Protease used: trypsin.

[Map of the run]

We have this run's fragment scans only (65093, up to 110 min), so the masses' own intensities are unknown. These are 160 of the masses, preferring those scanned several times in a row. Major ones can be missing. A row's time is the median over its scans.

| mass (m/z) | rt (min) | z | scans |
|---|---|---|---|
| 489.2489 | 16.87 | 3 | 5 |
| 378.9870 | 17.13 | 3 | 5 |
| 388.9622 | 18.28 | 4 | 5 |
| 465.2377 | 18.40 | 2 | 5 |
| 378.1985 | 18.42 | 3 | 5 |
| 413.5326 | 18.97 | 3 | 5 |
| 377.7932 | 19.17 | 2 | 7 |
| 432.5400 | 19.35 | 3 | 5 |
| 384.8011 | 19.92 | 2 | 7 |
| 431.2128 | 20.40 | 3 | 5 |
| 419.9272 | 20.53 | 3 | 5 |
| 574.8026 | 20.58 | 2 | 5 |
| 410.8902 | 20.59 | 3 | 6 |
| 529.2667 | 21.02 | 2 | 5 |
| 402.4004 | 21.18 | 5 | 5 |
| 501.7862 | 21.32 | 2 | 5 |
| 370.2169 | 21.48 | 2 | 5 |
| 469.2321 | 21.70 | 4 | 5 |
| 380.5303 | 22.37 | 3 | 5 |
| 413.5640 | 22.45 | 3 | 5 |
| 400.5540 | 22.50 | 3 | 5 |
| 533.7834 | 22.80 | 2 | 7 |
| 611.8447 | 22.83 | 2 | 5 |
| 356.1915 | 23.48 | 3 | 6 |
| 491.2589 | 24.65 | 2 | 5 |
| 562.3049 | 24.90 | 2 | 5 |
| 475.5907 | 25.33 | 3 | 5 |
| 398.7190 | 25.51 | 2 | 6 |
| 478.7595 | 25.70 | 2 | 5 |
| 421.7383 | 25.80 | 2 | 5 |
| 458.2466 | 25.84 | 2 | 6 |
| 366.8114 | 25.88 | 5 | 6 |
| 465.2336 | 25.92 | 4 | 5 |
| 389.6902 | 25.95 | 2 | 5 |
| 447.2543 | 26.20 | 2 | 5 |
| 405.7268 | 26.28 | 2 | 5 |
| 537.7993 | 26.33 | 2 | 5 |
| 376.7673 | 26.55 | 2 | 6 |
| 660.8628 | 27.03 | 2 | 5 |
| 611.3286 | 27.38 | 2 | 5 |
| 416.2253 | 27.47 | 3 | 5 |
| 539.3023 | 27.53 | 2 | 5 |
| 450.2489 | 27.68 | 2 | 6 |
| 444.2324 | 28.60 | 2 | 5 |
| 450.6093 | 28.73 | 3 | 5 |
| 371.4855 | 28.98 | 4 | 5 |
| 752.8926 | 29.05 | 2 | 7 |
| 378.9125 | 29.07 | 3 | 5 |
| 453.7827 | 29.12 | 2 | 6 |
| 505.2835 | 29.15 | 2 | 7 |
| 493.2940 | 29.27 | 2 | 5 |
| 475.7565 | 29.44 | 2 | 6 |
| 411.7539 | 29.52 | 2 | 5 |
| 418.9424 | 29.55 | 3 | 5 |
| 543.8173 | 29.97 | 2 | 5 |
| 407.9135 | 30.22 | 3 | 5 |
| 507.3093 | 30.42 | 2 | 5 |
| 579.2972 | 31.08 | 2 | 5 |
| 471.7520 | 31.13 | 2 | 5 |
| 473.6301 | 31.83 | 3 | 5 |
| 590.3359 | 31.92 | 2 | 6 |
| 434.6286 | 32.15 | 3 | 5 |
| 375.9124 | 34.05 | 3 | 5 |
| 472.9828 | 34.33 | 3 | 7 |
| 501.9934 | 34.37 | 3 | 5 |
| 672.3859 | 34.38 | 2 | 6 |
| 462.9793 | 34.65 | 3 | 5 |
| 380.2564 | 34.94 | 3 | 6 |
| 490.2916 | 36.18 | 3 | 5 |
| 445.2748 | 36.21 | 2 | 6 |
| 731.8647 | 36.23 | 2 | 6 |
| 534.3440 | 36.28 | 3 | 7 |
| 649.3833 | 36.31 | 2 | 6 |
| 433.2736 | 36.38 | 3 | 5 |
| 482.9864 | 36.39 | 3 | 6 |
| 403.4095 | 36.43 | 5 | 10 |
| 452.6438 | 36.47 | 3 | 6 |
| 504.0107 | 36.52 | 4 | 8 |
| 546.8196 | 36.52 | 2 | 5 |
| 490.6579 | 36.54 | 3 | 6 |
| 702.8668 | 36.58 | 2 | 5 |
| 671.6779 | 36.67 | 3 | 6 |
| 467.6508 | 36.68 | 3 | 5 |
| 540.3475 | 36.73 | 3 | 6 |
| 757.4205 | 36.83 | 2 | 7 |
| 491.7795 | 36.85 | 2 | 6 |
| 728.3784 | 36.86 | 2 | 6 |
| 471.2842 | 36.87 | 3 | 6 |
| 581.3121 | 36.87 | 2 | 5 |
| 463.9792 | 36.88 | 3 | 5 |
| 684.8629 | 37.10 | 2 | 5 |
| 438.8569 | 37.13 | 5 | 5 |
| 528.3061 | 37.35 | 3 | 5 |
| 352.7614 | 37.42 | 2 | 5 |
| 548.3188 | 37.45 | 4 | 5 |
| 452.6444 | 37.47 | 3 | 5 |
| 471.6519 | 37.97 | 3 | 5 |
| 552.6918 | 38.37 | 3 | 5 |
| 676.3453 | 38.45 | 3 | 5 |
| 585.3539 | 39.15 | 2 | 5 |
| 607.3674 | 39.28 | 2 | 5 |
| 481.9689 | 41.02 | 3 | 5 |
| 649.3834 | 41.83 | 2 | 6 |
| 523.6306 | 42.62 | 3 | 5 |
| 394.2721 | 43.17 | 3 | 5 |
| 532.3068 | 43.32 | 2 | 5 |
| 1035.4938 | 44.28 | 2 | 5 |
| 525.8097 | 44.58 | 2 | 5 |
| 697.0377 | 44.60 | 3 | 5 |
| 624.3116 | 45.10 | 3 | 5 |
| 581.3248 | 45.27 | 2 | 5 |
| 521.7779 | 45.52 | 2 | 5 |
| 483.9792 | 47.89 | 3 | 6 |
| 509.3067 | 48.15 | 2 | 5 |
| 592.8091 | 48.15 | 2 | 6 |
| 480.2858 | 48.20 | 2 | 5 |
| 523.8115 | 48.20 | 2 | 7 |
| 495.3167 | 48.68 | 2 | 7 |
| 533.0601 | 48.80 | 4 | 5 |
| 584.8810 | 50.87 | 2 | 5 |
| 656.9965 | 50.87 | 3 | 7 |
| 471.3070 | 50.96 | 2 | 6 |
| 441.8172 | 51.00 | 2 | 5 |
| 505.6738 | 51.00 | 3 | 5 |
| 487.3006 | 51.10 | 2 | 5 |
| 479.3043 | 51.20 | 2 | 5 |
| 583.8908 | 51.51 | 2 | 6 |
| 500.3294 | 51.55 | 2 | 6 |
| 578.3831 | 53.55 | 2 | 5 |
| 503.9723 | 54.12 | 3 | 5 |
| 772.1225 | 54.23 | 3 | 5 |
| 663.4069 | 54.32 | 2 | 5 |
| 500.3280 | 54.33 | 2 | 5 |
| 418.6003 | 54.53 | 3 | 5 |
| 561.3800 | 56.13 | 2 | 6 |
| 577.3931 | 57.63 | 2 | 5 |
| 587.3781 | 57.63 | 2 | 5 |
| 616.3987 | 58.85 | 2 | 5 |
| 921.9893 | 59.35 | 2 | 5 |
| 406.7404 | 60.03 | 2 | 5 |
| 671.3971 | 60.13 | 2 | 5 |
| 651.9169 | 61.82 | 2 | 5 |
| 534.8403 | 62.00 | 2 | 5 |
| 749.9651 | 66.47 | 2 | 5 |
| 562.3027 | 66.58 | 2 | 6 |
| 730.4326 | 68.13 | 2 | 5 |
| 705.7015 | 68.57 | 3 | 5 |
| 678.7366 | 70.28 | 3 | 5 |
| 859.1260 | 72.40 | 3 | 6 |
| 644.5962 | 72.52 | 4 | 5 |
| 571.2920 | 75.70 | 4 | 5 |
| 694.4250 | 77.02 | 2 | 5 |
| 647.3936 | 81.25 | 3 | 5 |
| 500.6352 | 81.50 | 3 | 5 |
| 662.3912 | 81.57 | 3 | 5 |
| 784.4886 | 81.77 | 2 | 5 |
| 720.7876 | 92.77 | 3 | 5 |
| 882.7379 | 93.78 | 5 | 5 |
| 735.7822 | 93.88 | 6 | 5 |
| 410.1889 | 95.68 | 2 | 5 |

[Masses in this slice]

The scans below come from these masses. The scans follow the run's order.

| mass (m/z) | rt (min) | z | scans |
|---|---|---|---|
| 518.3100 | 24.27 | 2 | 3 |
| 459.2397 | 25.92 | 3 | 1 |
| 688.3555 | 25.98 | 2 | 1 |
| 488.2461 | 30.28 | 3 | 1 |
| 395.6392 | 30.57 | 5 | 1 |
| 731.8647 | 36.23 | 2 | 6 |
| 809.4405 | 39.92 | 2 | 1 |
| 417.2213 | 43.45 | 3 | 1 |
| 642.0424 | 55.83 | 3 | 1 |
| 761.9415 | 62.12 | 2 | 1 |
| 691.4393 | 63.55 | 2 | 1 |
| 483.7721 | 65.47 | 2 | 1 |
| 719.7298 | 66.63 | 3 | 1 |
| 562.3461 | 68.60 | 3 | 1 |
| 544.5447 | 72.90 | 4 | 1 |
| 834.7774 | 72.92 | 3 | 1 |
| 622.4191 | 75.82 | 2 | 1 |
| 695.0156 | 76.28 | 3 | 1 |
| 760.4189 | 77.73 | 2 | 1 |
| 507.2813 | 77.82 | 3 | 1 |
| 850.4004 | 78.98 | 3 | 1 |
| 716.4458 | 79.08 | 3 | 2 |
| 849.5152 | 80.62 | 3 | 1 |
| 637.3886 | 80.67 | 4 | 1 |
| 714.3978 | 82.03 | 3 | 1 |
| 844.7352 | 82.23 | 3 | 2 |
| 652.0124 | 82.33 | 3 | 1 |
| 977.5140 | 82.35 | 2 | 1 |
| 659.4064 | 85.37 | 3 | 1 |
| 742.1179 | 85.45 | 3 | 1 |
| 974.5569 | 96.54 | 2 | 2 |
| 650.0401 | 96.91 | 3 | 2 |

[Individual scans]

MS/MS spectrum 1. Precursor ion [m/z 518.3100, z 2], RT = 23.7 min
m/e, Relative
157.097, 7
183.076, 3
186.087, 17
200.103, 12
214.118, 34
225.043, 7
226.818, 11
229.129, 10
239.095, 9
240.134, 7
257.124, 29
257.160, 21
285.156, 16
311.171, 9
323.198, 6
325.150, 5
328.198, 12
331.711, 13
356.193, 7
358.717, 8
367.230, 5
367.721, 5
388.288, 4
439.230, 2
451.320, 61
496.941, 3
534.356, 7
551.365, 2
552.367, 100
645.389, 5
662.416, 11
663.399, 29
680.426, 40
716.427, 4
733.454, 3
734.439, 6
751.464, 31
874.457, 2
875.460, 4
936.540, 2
Peak annotations: y2 at 552.367; y1 at 451.320; y3 at 680.426; b3 at 214.118; y4 at 751.464; y3-17 at 663.399; internal GGAA at 257.124; a4 at 257.160; internal GGA at 186.087; b4 at 285.156; internal AQ at 200.103; a5 at 328.198; y3-18 at 662.416; b2 at 157.097; b5 at 356.193; y2-18 at 534.356; y4-17 at 734.439; y4-18^2+ at 367.230; y4-17^2+ at 367.721; y4-18 at 733.454; y7 at 936.540
Proposed peptide: VGGAAQTK[TMTpro] (confidence 0.99)

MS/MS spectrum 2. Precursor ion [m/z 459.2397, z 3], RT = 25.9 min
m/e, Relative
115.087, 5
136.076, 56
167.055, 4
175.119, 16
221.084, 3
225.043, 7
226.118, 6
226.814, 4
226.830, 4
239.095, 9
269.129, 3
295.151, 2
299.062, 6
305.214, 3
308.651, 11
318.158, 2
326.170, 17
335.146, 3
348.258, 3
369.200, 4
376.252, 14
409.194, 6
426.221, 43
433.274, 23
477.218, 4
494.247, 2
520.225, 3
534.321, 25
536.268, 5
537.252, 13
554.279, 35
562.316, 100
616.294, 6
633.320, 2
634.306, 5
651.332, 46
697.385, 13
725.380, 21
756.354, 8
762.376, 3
Peak annotations: b3 at 562.316; imm Y at 136.076; y6 at 651.332; y4 at 426.221; y5 at 554.279; a3 at 534.321; b2 at 433.274; b4 at 725.380; y6^2+ at 326.170; y1 at 175.119; b1 at 376.252; a4 at 697.385; y5-17 at 537.252; y4-17 at 409.194; internal PQ at 226.118; y6-17 at 634.306; internal PQGGH at 477.218; y3 at 369.200; tag ion at 305.214; a1 at 348.258; y5-17^2+ at 269.129; y2-17 at 295.151
Proposed peptide: [TMTpro]-AGEYPQGGHR (confidence 0.99)

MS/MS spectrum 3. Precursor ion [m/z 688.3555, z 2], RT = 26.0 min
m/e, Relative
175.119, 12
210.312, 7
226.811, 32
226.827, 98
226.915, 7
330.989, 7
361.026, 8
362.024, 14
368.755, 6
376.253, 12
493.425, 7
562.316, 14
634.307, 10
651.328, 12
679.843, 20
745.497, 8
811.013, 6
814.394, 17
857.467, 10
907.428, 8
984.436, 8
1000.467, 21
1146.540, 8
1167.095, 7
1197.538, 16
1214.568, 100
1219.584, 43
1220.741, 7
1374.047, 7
Same neutral mass as scan 2, at another charge and at about the same time. Shared peaks include that scan's b1, b3, y1 and y6.
Peak annotations: y9 at 1000.467; prec-17^2+ at 679.843; y7 at 814.394; b3 at 562.316; y6 at 651.328; y1 at 175.119; b1 at 376.253; y6-17 at 634.307
Proposed peptide: [TMTpro]-AGEYPQGGHR (confidence 0.90)

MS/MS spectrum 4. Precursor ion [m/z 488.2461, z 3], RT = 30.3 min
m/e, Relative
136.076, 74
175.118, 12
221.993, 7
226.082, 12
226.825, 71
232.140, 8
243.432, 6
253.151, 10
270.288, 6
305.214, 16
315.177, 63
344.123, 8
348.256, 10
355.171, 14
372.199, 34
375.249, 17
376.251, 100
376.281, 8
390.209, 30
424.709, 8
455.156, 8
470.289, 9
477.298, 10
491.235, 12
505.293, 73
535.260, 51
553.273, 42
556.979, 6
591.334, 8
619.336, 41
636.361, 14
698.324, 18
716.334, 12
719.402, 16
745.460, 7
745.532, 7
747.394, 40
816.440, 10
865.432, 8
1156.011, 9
Peak annotations: b1 at 376.251; imm Y at 136.076; b2 at 505.293; y3-18 at 315.177; y5-18 at 535.260; y5 at 553.273; b3 at 619.336; b4 at 747.394; y4-18 at 372.199; y4 at 390.209; y6-18 at 698.324; tag ion at 305.214; a4 at 719.402; y1 at 175.118; y6 at 716.334; a1 at 348.256; a2 at 477.298; y2 at 232.140
Proposed peptide: [TMTpro]-AENQYYGTGR (confidence 0.99)

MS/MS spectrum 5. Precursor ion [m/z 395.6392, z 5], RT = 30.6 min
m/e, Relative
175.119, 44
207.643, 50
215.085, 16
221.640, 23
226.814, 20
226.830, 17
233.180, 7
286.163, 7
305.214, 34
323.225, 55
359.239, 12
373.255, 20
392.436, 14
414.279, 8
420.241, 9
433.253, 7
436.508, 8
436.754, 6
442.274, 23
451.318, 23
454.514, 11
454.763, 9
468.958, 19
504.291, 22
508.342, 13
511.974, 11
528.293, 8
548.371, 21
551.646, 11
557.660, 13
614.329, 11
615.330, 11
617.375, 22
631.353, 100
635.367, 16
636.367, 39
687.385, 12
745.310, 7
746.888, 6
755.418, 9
Peak annotations: none
Proposed peptide: no confident match

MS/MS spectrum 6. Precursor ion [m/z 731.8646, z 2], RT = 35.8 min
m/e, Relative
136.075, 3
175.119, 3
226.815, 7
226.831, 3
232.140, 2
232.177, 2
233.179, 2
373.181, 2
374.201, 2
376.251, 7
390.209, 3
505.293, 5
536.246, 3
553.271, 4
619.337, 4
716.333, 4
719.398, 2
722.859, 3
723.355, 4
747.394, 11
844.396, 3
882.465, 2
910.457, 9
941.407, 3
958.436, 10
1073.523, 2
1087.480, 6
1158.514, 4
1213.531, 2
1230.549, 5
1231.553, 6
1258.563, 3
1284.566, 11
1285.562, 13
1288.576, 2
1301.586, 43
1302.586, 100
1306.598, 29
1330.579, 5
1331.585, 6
Same neutral mass as scan 4, in a different charge state, but 6 min later. Shared peaks include that scan's b2, b3, b4, y1, y2, y4, y5 and y6.
Peak annotations: b4 at 747.394; y8 at 958.436; b5 at 910.457; b1 at 376.251; y9 at 1087.480; b2 at 505.293; prec-17^2+ at 723.355; y5 at 553.271; b3 at 619.337; y6 at 716.333; imm Y at 136.075; y4 at 390.209; prec-18^2+ at 722.859; y1 at 175.119; y8-17 at 941.407; y7 at 844.396; y5-17 at 536.246; a5 at 882.465; b6 at 1073.523; a4 at 719.398; y2 at 232.140; y4-17 at 373.181
Proposed peptide: [TMTpro]-AENQYYGTGR (confidence 0.99)

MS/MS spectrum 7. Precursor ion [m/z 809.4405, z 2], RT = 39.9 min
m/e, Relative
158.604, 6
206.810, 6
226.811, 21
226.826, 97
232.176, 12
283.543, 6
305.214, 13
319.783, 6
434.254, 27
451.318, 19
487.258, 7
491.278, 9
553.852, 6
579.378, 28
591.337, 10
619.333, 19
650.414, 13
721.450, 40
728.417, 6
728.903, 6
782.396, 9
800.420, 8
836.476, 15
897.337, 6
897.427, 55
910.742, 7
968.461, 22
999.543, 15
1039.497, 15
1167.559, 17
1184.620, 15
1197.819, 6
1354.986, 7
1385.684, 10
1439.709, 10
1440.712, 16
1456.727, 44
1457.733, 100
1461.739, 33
Peak annotations: b5 at 897.427; y4 at 721.450; y2 at 579.378; b1 at 434.254; b6 at 968.461; y1 at 451.318; b3 at 619.333; b8 at 1167.559; y8 at 1184.620; y5 at 836.476; b7 at 1039.497; y6 at 999.543; y3 at 650.414; tag ion at 305.214; a3 at 591.337; b2 at 491.278; b4 at 782.396
Proposed peptide: [TMTpro]-EGQYDAAQK[TMTpro] (confidence 0.99)

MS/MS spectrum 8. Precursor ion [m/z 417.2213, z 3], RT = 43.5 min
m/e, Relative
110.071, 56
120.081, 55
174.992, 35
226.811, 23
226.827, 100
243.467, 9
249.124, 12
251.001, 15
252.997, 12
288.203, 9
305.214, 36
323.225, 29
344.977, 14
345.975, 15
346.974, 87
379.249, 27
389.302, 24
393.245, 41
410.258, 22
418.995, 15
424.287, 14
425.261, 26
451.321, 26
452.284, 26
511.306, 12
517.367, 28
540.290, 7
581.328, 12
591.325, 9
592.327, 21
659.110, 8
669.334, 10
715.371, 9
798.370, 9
Peak annotations: imm H at 110.071; imm F at 120.081; tag ion at 305.214; y3 at 425.261; b1 at 452.284; a1 at 424.287; b2 at 581.328; y5 at 669.334; y2 at 288.203; y6 at 798.370; y4 at 540.290
Proposed peptide: [TMTpro]-FEEDHLR (confidence 0.99)

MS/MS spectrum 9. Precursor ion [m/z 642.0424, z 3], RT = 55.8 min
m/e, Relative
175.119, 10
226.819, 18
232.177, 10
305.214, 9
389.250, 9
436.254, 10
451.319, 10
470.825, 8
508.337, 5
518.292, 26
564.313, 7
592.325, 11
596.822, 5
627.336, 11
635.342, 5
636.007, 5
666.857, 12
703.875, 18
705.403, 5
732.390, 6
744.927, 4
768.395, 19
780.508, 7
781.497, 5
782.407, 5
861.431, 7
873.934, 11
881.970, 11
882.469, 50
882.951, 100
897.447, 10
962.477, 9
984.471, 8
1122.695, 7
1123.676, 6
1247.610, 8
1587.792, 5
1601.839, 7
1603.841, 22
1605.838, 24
Peak annotations: y1 at 451.319; b1 at 436.254; tag ion at 305.214; b6 at 984.471; y3^2+ at 470.825; b2 at 564.313; y2 at 508.337; b4 at 782.407; b3 at 635.342; y8^2+ at 744.927
Proposed peptide: [TMTpro]-MQAFSDK[TMTpro]GK[TMTpro] (confidence 0.90)
Likely also present: [TMTpro]-TGELTRTEVDELTR/3 at m/z 642.01, with y1 at 175.119; y3 at 389.250; y4 at 518.292; b3 at 592.325; b4 at 705.403; y7 at 861.431; y8 at 962.477

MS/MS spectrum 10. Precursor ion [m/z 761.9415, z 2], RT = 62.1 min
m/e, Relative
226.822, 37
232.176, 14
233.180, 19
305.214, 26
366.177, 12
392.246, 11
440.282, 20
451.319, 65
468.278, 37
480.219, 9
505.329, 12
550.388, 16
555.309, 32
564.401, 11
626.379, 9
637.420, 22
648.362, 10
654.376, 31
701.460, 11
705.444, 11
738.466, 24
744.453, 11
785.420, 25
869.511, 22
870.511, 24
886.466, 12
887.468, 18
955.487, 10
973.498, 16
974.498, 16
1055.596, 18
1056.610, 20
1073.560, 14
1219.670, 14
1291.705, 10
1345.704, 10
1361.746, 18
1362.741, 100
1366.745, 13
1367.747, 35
Peak annotations: y1 at 451.319; b1 at 468.278; b2 at 555.309; b3 at 654.376; tag ion at 305.214; b4 at 785.420; y4 at 738.466; y5 isotope at 870.511; y5 at 869.511; y3 at 637.420; a1 at 440.282; y2 at 550.388; b6 isotope at 974.498; b6 at 973.498; b5 at 886.466; b6-18 at 955.487; a3 at 626.379
Proposed peptide: [TMTpro]-YSVMTSVK[TMTpro] (confidence 0.99)

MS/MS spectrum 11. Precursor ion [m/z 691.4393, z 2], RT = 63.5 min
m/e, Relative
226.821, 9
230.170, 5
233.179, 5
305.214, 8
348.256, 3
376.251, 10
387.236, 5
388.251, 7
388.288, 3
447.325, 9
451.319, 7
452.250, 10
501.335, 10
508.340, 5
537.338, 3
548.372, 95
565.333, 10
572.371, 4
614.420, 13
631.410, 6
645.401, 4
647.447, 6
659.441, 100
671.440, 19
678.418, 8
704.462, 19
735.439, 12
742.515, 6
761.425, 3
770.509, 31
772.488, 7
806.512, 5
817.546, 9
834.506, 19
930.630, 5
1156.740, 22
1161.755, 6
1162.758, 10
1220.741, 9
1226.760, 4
Peak annotations: prec-64^2+ at 659.441; y2 at 548.372; b5-64 at 770.509; y4 at 704.462; b5 at 834.506; b3-64 at 614.420; b4 at 735.439; b1 at 452.250; b2-64 at 501.335; b2 at 565.333; y5 at 817.546; b3 at 678.418; tag ion at 305.214; y1 at 451.319; y3 at 647.447; a5 at 806.512; y6 at 930.630; a2 at 537.338
Proposed peptide: [TMTpro]-M[Oxidation]IIGVPK[TMTpro] (confidence 0.99)
Likely also present: [TMTpro]-APVVTIMGHVDHGK[TMTpro]/3 at m/z 690.40, with y2 at 508.340; b3 at 572.371; y3 at 645.401; b4 at 671.440; b5 at 772.488

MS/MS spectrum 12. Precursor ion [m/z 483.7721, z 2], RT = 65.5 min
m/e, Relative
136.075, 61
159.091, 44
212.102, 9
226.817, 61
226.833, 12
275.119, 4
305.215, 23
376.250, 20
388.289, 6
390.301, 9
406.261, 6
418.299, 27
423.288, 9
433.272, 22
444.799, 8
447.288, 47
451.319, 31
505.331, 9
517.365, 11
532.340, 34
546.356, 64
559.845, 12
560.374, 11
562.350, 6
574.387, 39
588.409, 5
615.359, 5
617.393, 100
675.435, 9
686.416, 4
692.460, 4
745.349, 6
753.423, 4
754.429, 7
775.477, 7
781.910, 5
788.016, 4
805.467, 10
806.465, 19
Peak annotations: none
Proposed peptide: no confident match

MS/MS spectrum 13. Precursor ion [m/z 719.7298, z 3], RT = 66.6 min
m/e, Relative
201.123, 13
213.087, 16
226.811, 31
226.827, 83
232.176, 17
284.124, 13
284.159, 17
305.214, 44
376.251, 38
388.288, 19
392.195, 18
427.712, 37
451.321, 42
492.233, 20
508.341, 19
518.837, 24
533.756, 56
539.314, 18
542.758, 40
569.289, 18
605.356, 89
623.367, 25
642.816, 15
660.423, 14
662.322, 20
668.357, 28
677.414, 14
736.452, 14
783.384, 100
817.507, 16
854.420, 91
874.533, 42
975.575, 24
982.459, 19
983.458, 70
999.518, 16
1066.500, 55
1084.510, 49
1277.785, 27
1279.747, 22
Peak annotations: b4 at 783.384; b5 at 854.420; y3-17 at 605.356; b6 at 983.458; b7-18 at 1066.500; b7 at 1084.510; tag ion at 305.214; y1 at 451.321; y6-17 at 874.533; b1 at 376.251; b3 at 668.357; y2 at 508.341; b2 at 539.314; internal TVT[Dehydrated] at 284.159; y5-17 at 817.507; internal TV at 201.123
Proposed peptide: [TMTpro]-AYEDAETVT[Dehydrated]GVINGK[TMTpro] (confidence 0.70) or [TMTpro]-AYEDAET[Dehydrated]VTGVINGK[TMTpro] (confidence 0.05) or none of these (confidence 0.25)

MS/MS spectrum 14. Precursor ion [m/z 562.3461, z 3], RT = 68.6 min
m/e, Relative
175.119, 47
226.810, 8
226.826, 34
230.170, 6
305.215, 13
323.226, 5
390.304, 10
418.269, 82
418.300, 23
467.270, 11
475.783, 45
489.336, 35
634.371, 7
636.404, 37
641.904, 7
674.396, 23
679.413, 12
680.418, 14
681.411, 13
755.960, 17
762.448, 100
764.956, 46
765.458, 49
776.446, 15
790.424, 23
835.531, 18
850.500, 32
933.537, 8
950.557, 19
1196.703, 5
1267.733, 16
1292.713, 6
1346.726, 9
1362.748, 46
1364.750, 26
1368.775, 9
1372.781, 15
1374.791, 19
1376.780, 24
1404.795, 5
Peak annotations: y4^2+ at 418.269; y1 at 175.119; y5^2+ at 475.783; b3 at 636.404; b2 at 489.336; b5 at 850.500; b1 at 418.300; y5 at 950.557; y4 at 835.531; b8^2+ at 755.960; y8 at 1267.733; internal N[Deamidated]K[TMTpro]LD at 776.446; tag ion at 305.215; y5-17^2+ at 467.270; a1 at 390.304; y5-17 at 933.537; b6^2+ at 641.904; y8^2+ at 634.371; y7 at 1196.703
Proposed peptide: [TMTpro]-LAFVN[Deamidated]K[TMTpro]LDR (confidence 0.99)

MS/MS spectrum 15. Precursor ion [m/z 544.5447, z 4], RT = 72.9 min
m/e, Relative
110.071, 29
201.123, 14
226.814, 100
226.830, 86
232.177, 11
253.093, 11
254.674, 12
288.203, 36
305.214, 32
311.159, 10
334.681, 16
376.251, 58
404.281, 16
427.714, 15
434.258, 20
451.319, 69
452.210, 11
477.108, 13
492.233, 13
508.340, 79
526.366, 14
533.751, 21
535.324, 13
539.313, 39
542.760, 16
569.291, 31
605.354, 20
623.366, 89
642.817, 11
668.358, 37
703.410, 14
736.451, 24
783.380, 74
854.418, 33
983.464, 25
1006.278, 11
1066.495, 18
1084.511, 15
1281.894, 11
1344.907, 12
Peak annotations: y2 at 508.340; b4 at 783.380; y1 at 451.319; b1 at 376.251; b2 at 539.313; b3 at 668.358; b5 at 854.418; tag ion at 305.214; b6 at 983.464; y3-17 at 605.354; b7-18 at 1066.495; b7 at 1084.511; internal TV at 201.123; y2^2+ at 254.674
Proposed peptide: [TMTpro]-AYEDAETVTGVINGK[TMTpro] (confidence 0.90)

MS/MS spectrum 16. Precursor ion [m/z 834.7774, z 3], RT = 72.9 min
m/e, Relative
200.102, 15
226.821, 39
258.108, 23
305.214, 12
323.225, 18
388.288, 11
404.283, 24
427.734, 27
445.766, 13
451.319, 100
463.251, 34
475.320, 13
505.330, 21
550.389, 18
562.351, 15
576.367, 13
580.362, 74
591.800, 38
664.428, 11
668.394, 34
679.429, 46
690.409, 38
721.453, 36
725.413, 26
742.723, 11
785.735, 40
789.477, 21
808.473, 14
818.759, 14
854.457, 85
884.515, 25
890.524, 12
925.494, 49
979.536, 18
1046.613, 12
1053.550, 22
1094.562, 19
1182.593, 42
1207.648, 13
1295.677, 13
Peak annotations: y1 at 451.319; b5 at 854.457; y2 at 580.362; b6 at 925.494; y3 at 679.429; b8 at 1182.593; b3 at 668.394; b4 at 725.413; b1 at 404.283; internal QE at 258.108; b7 at 1053.550; b2 at 505.330; y7 at 1094.562; y6 at 979.536; y2-18 at 562.351; internal AQ at 200.102; y4 at 808.473; b9 at 1295.677; y8 at 1207.648; tag ion at 305.214
Proposed peptide: [TMTpro]-VTYGEAQEIIDGNEVEK[TMTpro] (confidence 0.99)

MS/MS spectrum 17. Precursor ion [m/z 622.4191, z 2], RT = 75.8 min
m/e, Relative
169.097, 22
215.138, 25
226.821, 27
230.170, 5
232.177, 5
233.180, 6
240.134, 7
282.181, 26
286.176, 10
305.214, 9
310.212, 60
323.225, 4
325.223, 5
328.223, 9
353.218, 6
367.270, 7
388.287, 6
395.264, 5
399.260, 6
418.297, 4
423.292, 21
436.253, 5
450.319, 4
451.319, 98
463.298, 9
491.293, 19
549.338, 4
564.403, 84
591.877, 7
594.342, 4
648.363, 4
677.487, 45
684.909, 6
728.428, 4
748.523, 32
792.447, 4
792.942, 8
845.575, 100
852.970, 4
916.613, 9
Peak annotations: y5 at 845.575; y1 at 451.319; y2 at 564.403; b3-18 at 310.212; y3 at 677.487; y4 at 748.523; internal IAP at 282.181; b2 at 215.138; internal AP at 169.097; y5^2+ at 423.292; internal TIA at 286.176; b3 at 328.223; tag ion at 305.214; y6 at 916.613; internal APA at 240.134; b4 at 399.260; internal IAPA at 353.218; internal PALL at 395.264; b6-18 at 549.338
Proposed peptide: LTIAPALLK[TMTpro] (confidence 0.99)

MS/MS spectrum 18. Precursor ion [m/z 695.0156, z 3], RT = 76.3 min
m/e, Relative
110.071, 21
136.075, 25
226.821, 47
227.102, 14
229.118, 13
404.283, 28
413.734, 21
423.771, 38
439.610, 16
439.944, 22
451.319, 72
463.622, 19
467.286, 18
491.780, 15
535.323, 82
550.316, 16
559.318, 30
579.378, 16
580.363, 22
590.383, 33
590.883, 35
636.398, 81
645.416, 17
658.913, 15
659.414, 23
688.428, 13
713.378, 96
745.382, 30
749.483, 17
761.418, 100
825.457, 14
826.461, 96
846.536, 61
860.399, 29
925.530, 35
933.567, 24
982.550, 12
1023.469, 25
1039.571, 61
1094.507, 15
Peak annotations: b4 at 761.418; b2 at 535.323; y5 at 559.318; y7 at 745.382; y8 at 860.399; b1 at 404.283; imm Y at 136.075; y9 at 1023.469; y10 at 1094.507
Proposed peptide: [TMTpro]-VMPEVEAYDADLEAAR (confidence 0.99)
Likely also present: [TMTpro]-STGYLVGGISPLGQK[TMTpro]/3 at m/z 695.74, with y1 at 451.319; b3 at 550.316; y2 at 579.378; y3 at 636.398; b4 at 713.378; y4 at 749.483; b5 at 826.461; y5 at 846.536; b6 at 925.530; y6 at 933.567; b7 at 982.550; b8 at 1039.571

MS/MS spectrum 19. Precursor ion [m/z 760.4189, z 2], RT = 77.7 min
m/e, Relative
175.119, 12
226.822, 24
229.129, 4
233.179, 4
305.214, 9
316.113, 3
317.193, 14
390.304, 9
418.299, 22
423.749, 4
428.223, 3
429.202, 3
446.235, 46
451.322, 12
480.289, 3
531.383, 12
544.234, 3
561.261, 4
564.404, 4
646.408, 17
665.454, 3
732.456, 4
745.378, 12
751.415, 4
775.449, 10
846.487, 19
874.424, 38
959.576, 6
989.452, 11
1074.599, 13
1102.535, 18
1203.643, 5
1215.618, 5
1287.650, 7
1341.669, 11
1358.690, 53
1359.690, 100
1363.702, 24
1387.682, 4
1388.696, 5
Peak annotations: y4 at 446.235; y8 at 874.424; b1 at 418.299; b5 at 846.487; y10 at 1102.535; b3 at 646.408; y3 at 317.193; b7 at 1074.599; y7 at 745.378; y1 at 175.119; b2 at 531.383; y9 at 989.452; b4 at 775.449; tag ion at 305.214; a1 at 390.304; b6 at 959.576; b8 at 1203.643; y2-17 at 229.129; y5 at 561.261; prec-18^2+ at 751.415; y5-17 at 544.234; y4-18 at 428.223; internal DEA at 316.113
Proposed peptide: [TMTpro]-LIDEAIDEAAR (confidence 0.99)

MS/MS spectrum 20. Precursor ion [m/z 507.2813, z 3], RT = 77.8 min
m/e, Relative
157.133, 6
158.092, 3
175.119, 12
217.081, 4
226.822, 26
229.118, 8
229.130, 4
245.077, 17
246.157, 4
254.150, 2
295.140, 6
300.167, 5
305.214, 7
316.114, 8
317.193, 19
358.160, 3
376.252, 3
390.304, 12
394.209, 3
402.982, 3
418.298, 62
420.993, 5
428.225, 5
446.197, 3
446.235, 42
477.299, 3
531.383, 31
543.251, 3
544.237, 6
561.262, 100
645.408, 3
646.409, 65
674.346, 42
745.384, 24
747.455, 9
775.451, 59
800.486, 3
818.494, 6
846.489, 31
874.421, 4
Same neutral mass as scan 19, in a different charge state and at about the same time. Recurring here: that scan's b4, b5, y1, y3, y4, y5, y7 and y8.
Peak annotations: y5 at 561.262; b3 at 646.409; b1 at 418.298; b4 at 775.451; y6 at 674.346; y4 at 446.235; b5 at 846.489; b2 at 531.383; y7 at 745.384; y3 at 317.193; internal DE at 245.077; a1 at 390.304; y1 at 175.119; a4 at 747.455; internal DEA at 316.114; internal ID at 229.118; tag ion at 305.214; a5 at 818.494; y5-17 at 544.237; y3-17 at 300.167; y4-18 at 428.225; y2-17 at 229.130; y8 at 874.421; internal DE-28 at 217.081; y2 at 246.157; y5-18 at 543.251; y1-17 at 158.092; internal IDE at 358.160
Proposed peptide: [TMTpro]-LIDEAIDEAAR (confidence 0.99)

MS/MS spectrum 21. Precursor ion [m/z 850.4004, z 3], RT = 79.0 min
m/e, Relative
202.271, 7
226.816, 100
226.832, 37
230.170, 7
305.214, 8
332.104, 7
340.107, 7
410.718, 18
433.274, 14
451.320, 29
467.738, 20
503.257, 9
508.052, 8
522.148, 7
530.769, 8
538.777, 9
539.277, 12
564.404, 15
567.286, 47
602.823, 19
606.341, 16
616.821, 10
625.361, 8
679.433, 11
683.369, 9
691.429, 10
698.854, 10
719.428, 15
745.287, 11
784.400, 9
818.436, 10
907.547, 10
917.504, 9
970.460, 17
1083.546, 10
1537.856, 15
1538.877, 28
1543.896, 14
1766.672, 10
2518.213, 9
Peak annotations: y8 at 970.460; b1 at 433.274; b4 at 818.436; y9 at 1083.546; y6 at 784.400; tag ion at 305.214
Proposed peptide: [TMTpro]-QQQENAGEM[Oxidation]ELADLEGFYR at M+1 (confidence 0.75) or none of these (confidence 0.25)

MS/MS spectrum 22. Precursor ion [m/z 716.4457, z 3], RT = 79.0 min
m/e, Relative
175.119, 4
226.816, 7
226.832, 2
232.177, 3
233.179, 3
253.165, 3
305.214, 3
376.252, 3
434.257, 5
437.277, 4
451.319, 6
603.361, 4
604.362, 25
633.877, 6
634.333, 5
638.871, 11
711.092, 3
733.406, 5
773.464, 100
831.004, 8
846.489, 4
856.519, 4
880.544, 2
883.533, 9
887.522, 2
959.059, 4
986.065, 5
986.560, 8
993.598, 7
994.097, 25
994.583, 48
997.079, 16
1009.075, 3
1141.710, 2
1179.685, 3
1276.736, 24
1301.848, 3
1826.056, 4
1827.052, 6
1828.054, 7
Peak annotations: y1 at 451.319; b4 at 733.406; b3 at 634.333; b1 at 434.257; b5 at 846.489; tag ion at 305.214; y6 at 1301.848
Proposed peptide: [TMTpro]-EAEVITGIFK[TMTpro]K[TMTpro] (confidence 0.90)
Likely also present: [TMTpro]-ALDIRPPAQPLALVSGAR/3 at m/z 717.10, with y1 at 175.119; b3 at 604.362; y9 at 883.533; y12 at 1179.685; y13 at 1276.736

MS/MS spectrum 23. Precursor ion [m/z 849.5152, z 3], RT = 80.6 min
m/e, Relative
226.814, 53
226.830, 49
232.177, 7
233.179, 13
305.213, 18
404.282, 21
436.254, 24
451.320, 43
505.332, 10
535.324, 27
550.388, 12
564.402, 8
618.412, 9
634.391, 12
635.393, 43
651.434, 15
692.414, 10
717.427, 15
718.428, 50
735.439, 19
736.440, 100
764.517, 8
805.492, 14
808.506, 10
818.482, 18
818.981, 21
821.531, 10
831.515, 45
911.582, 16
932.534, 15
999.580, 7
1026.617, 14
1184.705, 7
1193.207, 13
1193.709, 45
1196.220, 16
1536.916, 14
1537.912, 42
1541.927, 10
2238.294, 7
Peak annotations: y1 at 451.320; b10^2+ isotope at 818.981; b1 at 404.282; tag ion at 305.213; b10^2+ at 818.482; y5 at 911.582; b6 at 932.534; y3 at 651.434; y6 at 1026.617; y2 at 550.388; b2 at 505.332; b3 at 618.412; y4 at 764.517
Proposed peptide: [TMTpro]-VTIQADK[TMTpro]GVDFLTVK[TMTpro] (confidence 0.99)

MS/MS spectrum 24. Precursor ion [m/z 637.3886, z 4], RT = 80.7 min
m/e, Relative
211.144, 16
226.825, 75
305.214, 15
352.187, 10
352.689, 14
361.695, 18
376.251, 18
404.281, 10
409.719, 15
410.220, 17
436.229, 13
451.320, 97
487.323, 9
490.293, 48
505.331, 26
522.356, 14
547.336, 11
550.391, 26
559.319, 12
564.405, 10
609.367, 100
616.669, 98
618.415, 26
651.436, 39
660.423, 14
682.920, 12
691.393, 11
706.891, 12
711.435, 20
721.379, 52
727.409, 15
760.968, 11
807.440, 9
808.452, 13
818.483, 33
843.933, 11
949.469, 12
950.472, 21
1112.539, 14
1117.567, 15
Same neutral mass as scan 23, in a different charge state and at about the same time. Recurring here: that scan's b1, b2, b3, b10^2+, y1, y2 and y3.
Peak annotations: y1 at 451.320; y3 at 651.436; b10^2+ at 818.483; y2 at 550.391; b2 at 505.331; b3 at 618.415; b8^2+ at 711.435; tag ion at 305.214; b7^2+ at 682.920; b9^2+ at 760.968; b1 at 404.281; b2-18 at 487.323
Proposed peptide: [TMTpro]-VTIQADK[TMTpro]GVDFLTVK[TMTpro] (confidence 0.99)

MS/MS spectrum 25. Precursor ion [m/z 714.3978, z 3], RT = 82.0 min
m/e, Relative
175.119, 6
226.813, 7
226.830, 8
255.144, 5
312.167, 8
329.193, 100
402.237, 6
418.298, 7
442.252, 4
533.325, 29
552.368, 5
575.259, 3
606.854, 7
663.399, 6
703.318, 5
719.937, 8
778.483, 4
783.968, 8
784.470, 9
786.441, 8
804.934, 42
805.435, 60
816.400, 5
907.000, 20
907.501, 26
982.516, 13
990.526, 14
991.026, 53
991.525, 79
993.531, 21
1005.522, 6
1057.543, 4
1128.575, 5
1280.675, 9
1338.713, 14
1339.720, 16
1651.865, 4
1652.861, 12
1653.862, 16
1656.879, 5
Peak annotations: y3 at 329.193; y14^2+ isotope at 805.435; y14^2+ at 804.934; b2 at 533.325; b13^2+ isotope at 907.501; b13^2+ at 907.000; y12 isotope at 1339.720; y12 at 1338.713; b11^2+ isotope at 784.470; b10^2+ at 719.937; y3-17 at 312.167; b11^2+ at 783.968; b4-17 at 786.441; b8^2+ at 606.854; b1 at 418.298; y1 at 175.119; b9^2+ at 663.399; b4^2+ at 402.237; y2-17 at 255.144; y6 at 703.318; y10 at 1128.575; y7 at 816.400; y9 at 1057.543; b5-17^2+ at 442.252; y5 at 575.259
Proposed peptide: [TMTpro]-LDNRPLAQLLQMDGPR (confidence 0.99)

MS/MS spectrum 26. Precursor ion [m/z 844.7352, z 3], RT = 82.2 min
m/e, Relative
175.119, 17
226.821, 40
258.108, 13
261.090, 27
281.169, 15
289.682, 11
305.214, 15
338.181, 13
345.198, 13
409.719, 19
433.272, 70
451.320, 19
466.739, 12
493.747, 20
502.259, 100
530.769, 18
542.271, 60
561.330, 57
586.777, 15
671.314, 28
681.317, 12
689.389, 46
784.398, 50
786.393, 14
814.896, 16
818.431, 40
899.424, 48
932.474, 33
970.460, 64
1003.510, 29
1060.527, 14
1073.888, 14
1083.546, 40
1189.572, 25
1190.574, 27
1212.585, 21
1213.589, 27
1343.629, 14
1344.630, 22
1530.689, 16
Peak annotations: b1 at 433.272; y8 at 970.460; y4 at 542.271; b2 at 561.330; y6 at 784.398; y7 at 899.424; b3 at 689.389; b4 at 818.431; y9 at 1083.546; b5 at 932.474; b6 at 1003.510; y5 at 671.314; y10 isotope at 1213.589; internal EM at 261.090; b8 isotope at 1190.574; b8 at 1189.572; y11 isotope at 1344.630; y10 at 1212.585; y1 at 175.119; tag ion at 305.214; b7 at 1060.527; y11 at 1343.629; y2 at 338.181; internal QE at 258.108
Proposed peptide: [TMTpro]-QQQENAGEMELADLEGFYR (confidence 0.99)

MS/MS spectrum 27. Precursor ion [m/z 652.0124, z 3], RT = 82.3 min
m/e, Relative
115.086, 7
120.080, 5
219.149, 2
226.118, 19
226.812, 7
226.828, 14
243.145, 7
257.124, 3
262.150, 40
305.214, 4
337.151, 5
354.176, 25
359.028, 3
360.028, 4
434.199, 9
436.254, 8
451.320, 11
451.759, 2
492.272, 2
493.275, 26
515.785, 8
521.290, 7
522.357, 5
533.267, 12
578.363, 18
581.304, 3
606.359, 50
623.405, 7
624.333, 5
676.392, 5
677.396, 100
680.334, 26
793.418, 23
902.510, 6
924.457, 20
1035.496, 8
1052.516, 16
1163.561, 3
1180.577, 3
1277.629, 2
Peak annotations: b4 at 677.396; b3 at 606.359; y2 at 262.150; y6 at 680.334; b2 at 493.275; internal PQQ at 354.176; y7 at 793.418; y8 at 924.457; internal PQ at 226.118; a3 at 578.363; y9 at 1052.516; y5 at 533.267; y4 at 434.199; b1 at 436.254; y9-17 at 1035.496; b6 at 902.510; imm F at 120.080; tag ion at 305.214; y10 at 1180.577; internal QQ at 257.124; y11 at 1277.629
Proposed peptide: [TMTpro]-MGIAPQQMLFVGDSR (confidence 0.99)

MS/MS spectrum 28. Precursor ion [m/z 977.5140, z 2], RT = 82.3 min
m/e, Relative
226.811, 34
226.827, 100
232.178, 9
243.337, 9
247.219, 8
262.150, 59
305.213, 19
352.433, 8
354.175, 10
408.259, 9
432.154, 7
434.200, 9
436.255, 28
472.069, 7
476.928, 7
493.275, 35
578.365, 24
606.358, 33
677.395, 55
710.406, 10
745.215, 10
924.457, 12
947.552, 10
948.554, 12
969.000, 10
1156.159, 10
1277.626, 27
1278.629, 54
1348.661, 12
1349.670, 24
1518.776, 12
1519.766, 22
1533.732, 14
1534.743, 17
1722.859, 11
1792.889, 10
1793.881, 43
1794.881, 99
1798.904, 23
The same neutral mass as scan 27, at another charge and at about the same time. Shared peaks include scan 27's b1, b2, b3, b4, y2, y4, y8 and y11.
Peak annotations: y2 at 262.150; b4 at 677.395; b2 at 493.275; b3 at 606.358; b1 at 436.255; y11 at 1277.626; a3 at 578.365; tag ion at 305.213; y14 at 1518.776; y12 at 1348.661; y8 at 924.457; prec-17^2+ at 969.000; internal PQQ at 354.175; a1 at 408.259; y4 at 434.200
Proposed peptide: [TMTpro]-MGIAPQQMLFVGDSR (confidence 0.99)

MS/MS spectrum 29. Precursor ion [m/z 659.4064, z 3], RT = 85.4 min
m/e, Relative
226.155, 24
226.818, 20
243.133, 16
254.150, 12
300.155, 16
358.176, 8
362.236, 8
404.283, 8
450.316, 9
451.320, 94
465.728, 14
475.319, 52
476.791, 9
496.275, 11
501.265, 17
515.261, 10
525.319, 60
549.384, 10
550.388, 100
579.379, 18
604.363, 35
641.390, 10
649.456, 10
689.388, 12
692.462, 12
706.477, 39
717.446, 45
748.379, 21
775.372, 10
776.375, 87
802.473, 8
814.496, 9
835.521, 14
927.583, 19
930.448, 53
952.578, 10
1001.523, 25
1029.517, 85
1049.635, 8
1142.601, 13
Peak annotations: y1 at 451.320; y6^2+ at 525.319; b2 at 475.319; b4 at 717.446; b3 at 604.363; b6 at 927.583; y2 at 579.379; y3 at 692.462; y5 at 952.578; b5 at 814.496; y5^2+ at 476.791; b1 at 404.283; internal PPY at 358.176; y6 at 1049.635
Proposed peptide: [TMTpro]-VAELPLPPYIQK[TMTpro] (confidence 0.99)

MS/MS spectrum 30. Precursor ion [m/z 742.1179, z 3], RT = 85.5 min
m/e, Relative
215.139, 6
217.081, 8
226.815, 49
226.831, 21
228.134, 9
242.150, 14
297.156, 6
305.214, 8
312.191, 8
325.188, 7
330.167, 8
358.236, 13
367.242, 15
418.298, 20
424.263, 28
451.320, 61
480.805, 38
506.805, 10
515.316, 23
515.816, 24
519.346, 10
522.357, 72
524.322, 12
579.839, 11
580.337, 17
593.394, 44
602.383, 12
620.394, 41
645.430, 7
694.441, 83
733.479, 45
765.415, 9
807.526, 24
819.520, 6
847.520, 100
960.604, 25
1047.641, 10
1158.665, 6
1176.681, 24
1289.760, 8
Peak annotations: b5 at 847.520; y4 at 694.441; y2 at 522.357; y1 at 451.320; b4 at 733.479; y3 at 593.394; b3 at 620.394; b6 at 960.604; b8 at 1176.681; y5 at 807.526; b1 at 418.298; internal LQ at 242.150; b3-18 at 602.383; b7 at 1047.641; b2 at 519.346; internal LN at 228.134; internal ISE at 330.167; internal SE at 217.081; b9 at 1289.760; tag ion at 305.214; a5 at 819.520; internal TL at 215.139; b8-18 at 1158.665
Proposed peptide: [TMTpro]-ITTLNISELQITAAK[TMTpro] (confidence 0.99)

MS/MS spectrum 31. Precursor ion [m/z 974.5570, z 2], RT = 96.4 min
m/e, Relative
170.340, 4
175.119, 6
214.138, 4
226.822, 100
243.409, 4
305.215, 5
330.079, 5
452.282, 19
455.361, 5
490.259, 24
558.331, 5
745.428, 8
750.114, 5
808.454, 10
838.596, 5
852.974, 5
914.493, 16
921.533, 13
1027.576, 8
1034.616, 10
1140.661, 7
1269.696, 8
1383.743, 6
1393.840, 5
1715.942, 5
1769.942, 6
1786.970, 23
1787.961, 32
Peak annotations: y4 at 490.259; b1 at 452.282; y8 at 914.493; b5 at 921.533; b4 at 808.454; b6 at 1034.616; y9 at 1027.576; y11 at 1269.696; y10 at 1140.661; y12 at 1383.743; y1 at 175.119; tag ion at 305.215
Proposed peptide: [TMTpro]-FINELLPVIDSLDR (confidence 0.99)

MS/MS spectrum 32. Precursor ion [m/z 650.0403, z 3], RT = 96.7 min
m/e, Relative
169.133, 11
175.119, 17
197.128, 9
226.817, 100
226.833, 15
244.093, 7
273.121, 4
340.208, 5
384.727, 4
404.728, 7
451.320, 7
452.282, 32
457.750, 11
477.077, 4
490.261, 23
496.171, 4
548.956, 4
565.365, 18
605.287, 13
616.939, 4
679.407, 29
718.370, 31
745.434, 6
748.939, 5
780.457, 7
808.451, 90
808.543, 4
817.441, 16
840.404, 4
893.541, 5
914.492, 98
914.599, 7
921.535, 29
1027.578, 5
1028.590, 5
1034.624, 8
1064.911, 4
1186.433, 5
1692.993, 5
Same neutral mass as scan 31, at another charge and at about the same time. Shared peaks include that scan's b1, b4, b5, b6, y1, y4, y8 and y9.
Peak annotations: y8 at 914.492; b4 at 808.451; b1 at 452.282; y6 at 718.370; b3 at 679.407; b5 at 921.535; y4 at 490.261; b2 at 565.365; y1 at 175.119; y7 at 817.441; y5 at 605.287; y8^2+ at 457.750; internal PV-28 at 169.133; internal PV at 197.128; b6 at 1034.624; internal NE at 244.093; a4 at 780.457; y9 isotope at 1028.590; y9 at 1027.578; a5 at 893.541; y2-17 at 273.121
Proposed peptide: [TMTpro]-FINELLPVIDSLDR (confidence 0.99)

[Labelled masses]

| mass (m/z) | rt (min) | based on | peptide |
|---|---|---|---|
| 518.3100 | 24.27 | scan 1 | VGGAAQTK[TMTpro] |
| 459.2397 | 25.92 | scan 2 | [TMTpro]-AGEYPQGGHR |
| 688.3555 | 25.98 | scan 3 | [TMTpro]-AGEYPQGGHR |
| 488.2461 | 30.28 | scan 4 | [TMTpro]-AENQYYGTGR |
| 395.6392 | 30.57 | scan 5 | unknown |
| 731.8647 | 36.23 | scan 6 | [TMTpro]-AENQYYGTGR |
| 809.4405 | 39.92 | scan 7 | [TMTpro]-EGQYDAAQK[TMTpro] |
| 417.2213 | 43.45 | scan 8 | [TMTpro]-FEEDHLR |
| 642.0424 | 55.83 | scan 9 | [TMTpro]-MQAFSDK[TMTpro]GK[TMTpro] |
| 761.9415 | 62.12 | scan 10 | [TMTpro]-YSVMTSVK[TMTpro] |
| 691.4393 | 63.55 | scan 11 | [TMTpro]-M[Oxidation]IIGVPK[TMTpro] |
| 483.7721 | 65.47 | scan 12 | unknown |
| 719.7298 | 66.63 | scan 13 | [TMTpro]-AYEDAETVT[Dehydrated]GVINGK[TMTpro] (uncertain) |
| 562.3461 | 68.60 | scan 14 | [TMTpro]-LAFVN[Deamidated]K[TMTpro]LDR |
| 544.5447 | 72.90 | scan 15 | [TMTpro]-AYEDAETVTGVINGK[TMTpro] |
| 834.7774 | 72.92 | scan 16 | [TMTpro]-VTYGEAQEIIDGNEVEK[TMTpro] |
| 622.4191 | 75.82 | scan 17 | LTIAPALLK[TMTpro] |
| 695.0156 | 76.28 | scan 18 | [TMTpro]-VMPEVEAYDADLEAAR |
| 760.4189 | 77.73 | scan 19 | [TMTpro]-LIDEAIDEAAR |
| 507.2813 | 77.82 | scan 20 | [TMTpro]-LIDEAIDEAAR |
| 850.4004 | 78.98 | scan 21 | [TMTpro]-QQQENAGEM[Oxidation]ELADLEGFYR at M+1 (uncertain) |
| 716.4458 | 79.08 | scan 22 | [TMTpro]-EAEVITGIFK[TMTpro]K[TMTpro] |
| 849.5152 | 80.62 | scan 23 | [TMTpro]-VTIQADK[TMTpro]GVDFLTVK[TMTpro] |
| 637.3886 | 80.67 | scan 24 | [TMTpro]-VTIQADK[TMTpro]GVDFLTVK[TMTpro] |
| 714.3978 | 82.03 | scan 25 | [TMTpro]-LDNRPLAQLLQMDGPR |
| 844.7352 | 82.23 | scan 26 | [TMTpro]-QQQENAGEMELADLEGFYR |
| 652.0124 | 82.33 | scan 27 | [TMTpro]-MGIAPQQMLFVGDSR |
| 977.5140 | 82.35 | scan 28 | [TMTpro]-MGIAPQQMLFVGDSR |
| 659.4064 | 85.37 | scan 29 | [TMTpro]-VAELPLPPYIQK[TMTpro] |
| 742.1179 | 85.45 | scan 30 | [TMTpro]-ITTLNISELQITAAK[TMTpro] |
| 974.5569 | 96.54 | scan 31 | [TMTpro]-FINELLPVIDSLDR |
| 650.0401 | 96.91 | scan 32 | [TMTpro]-FINELLPVIDSLDR |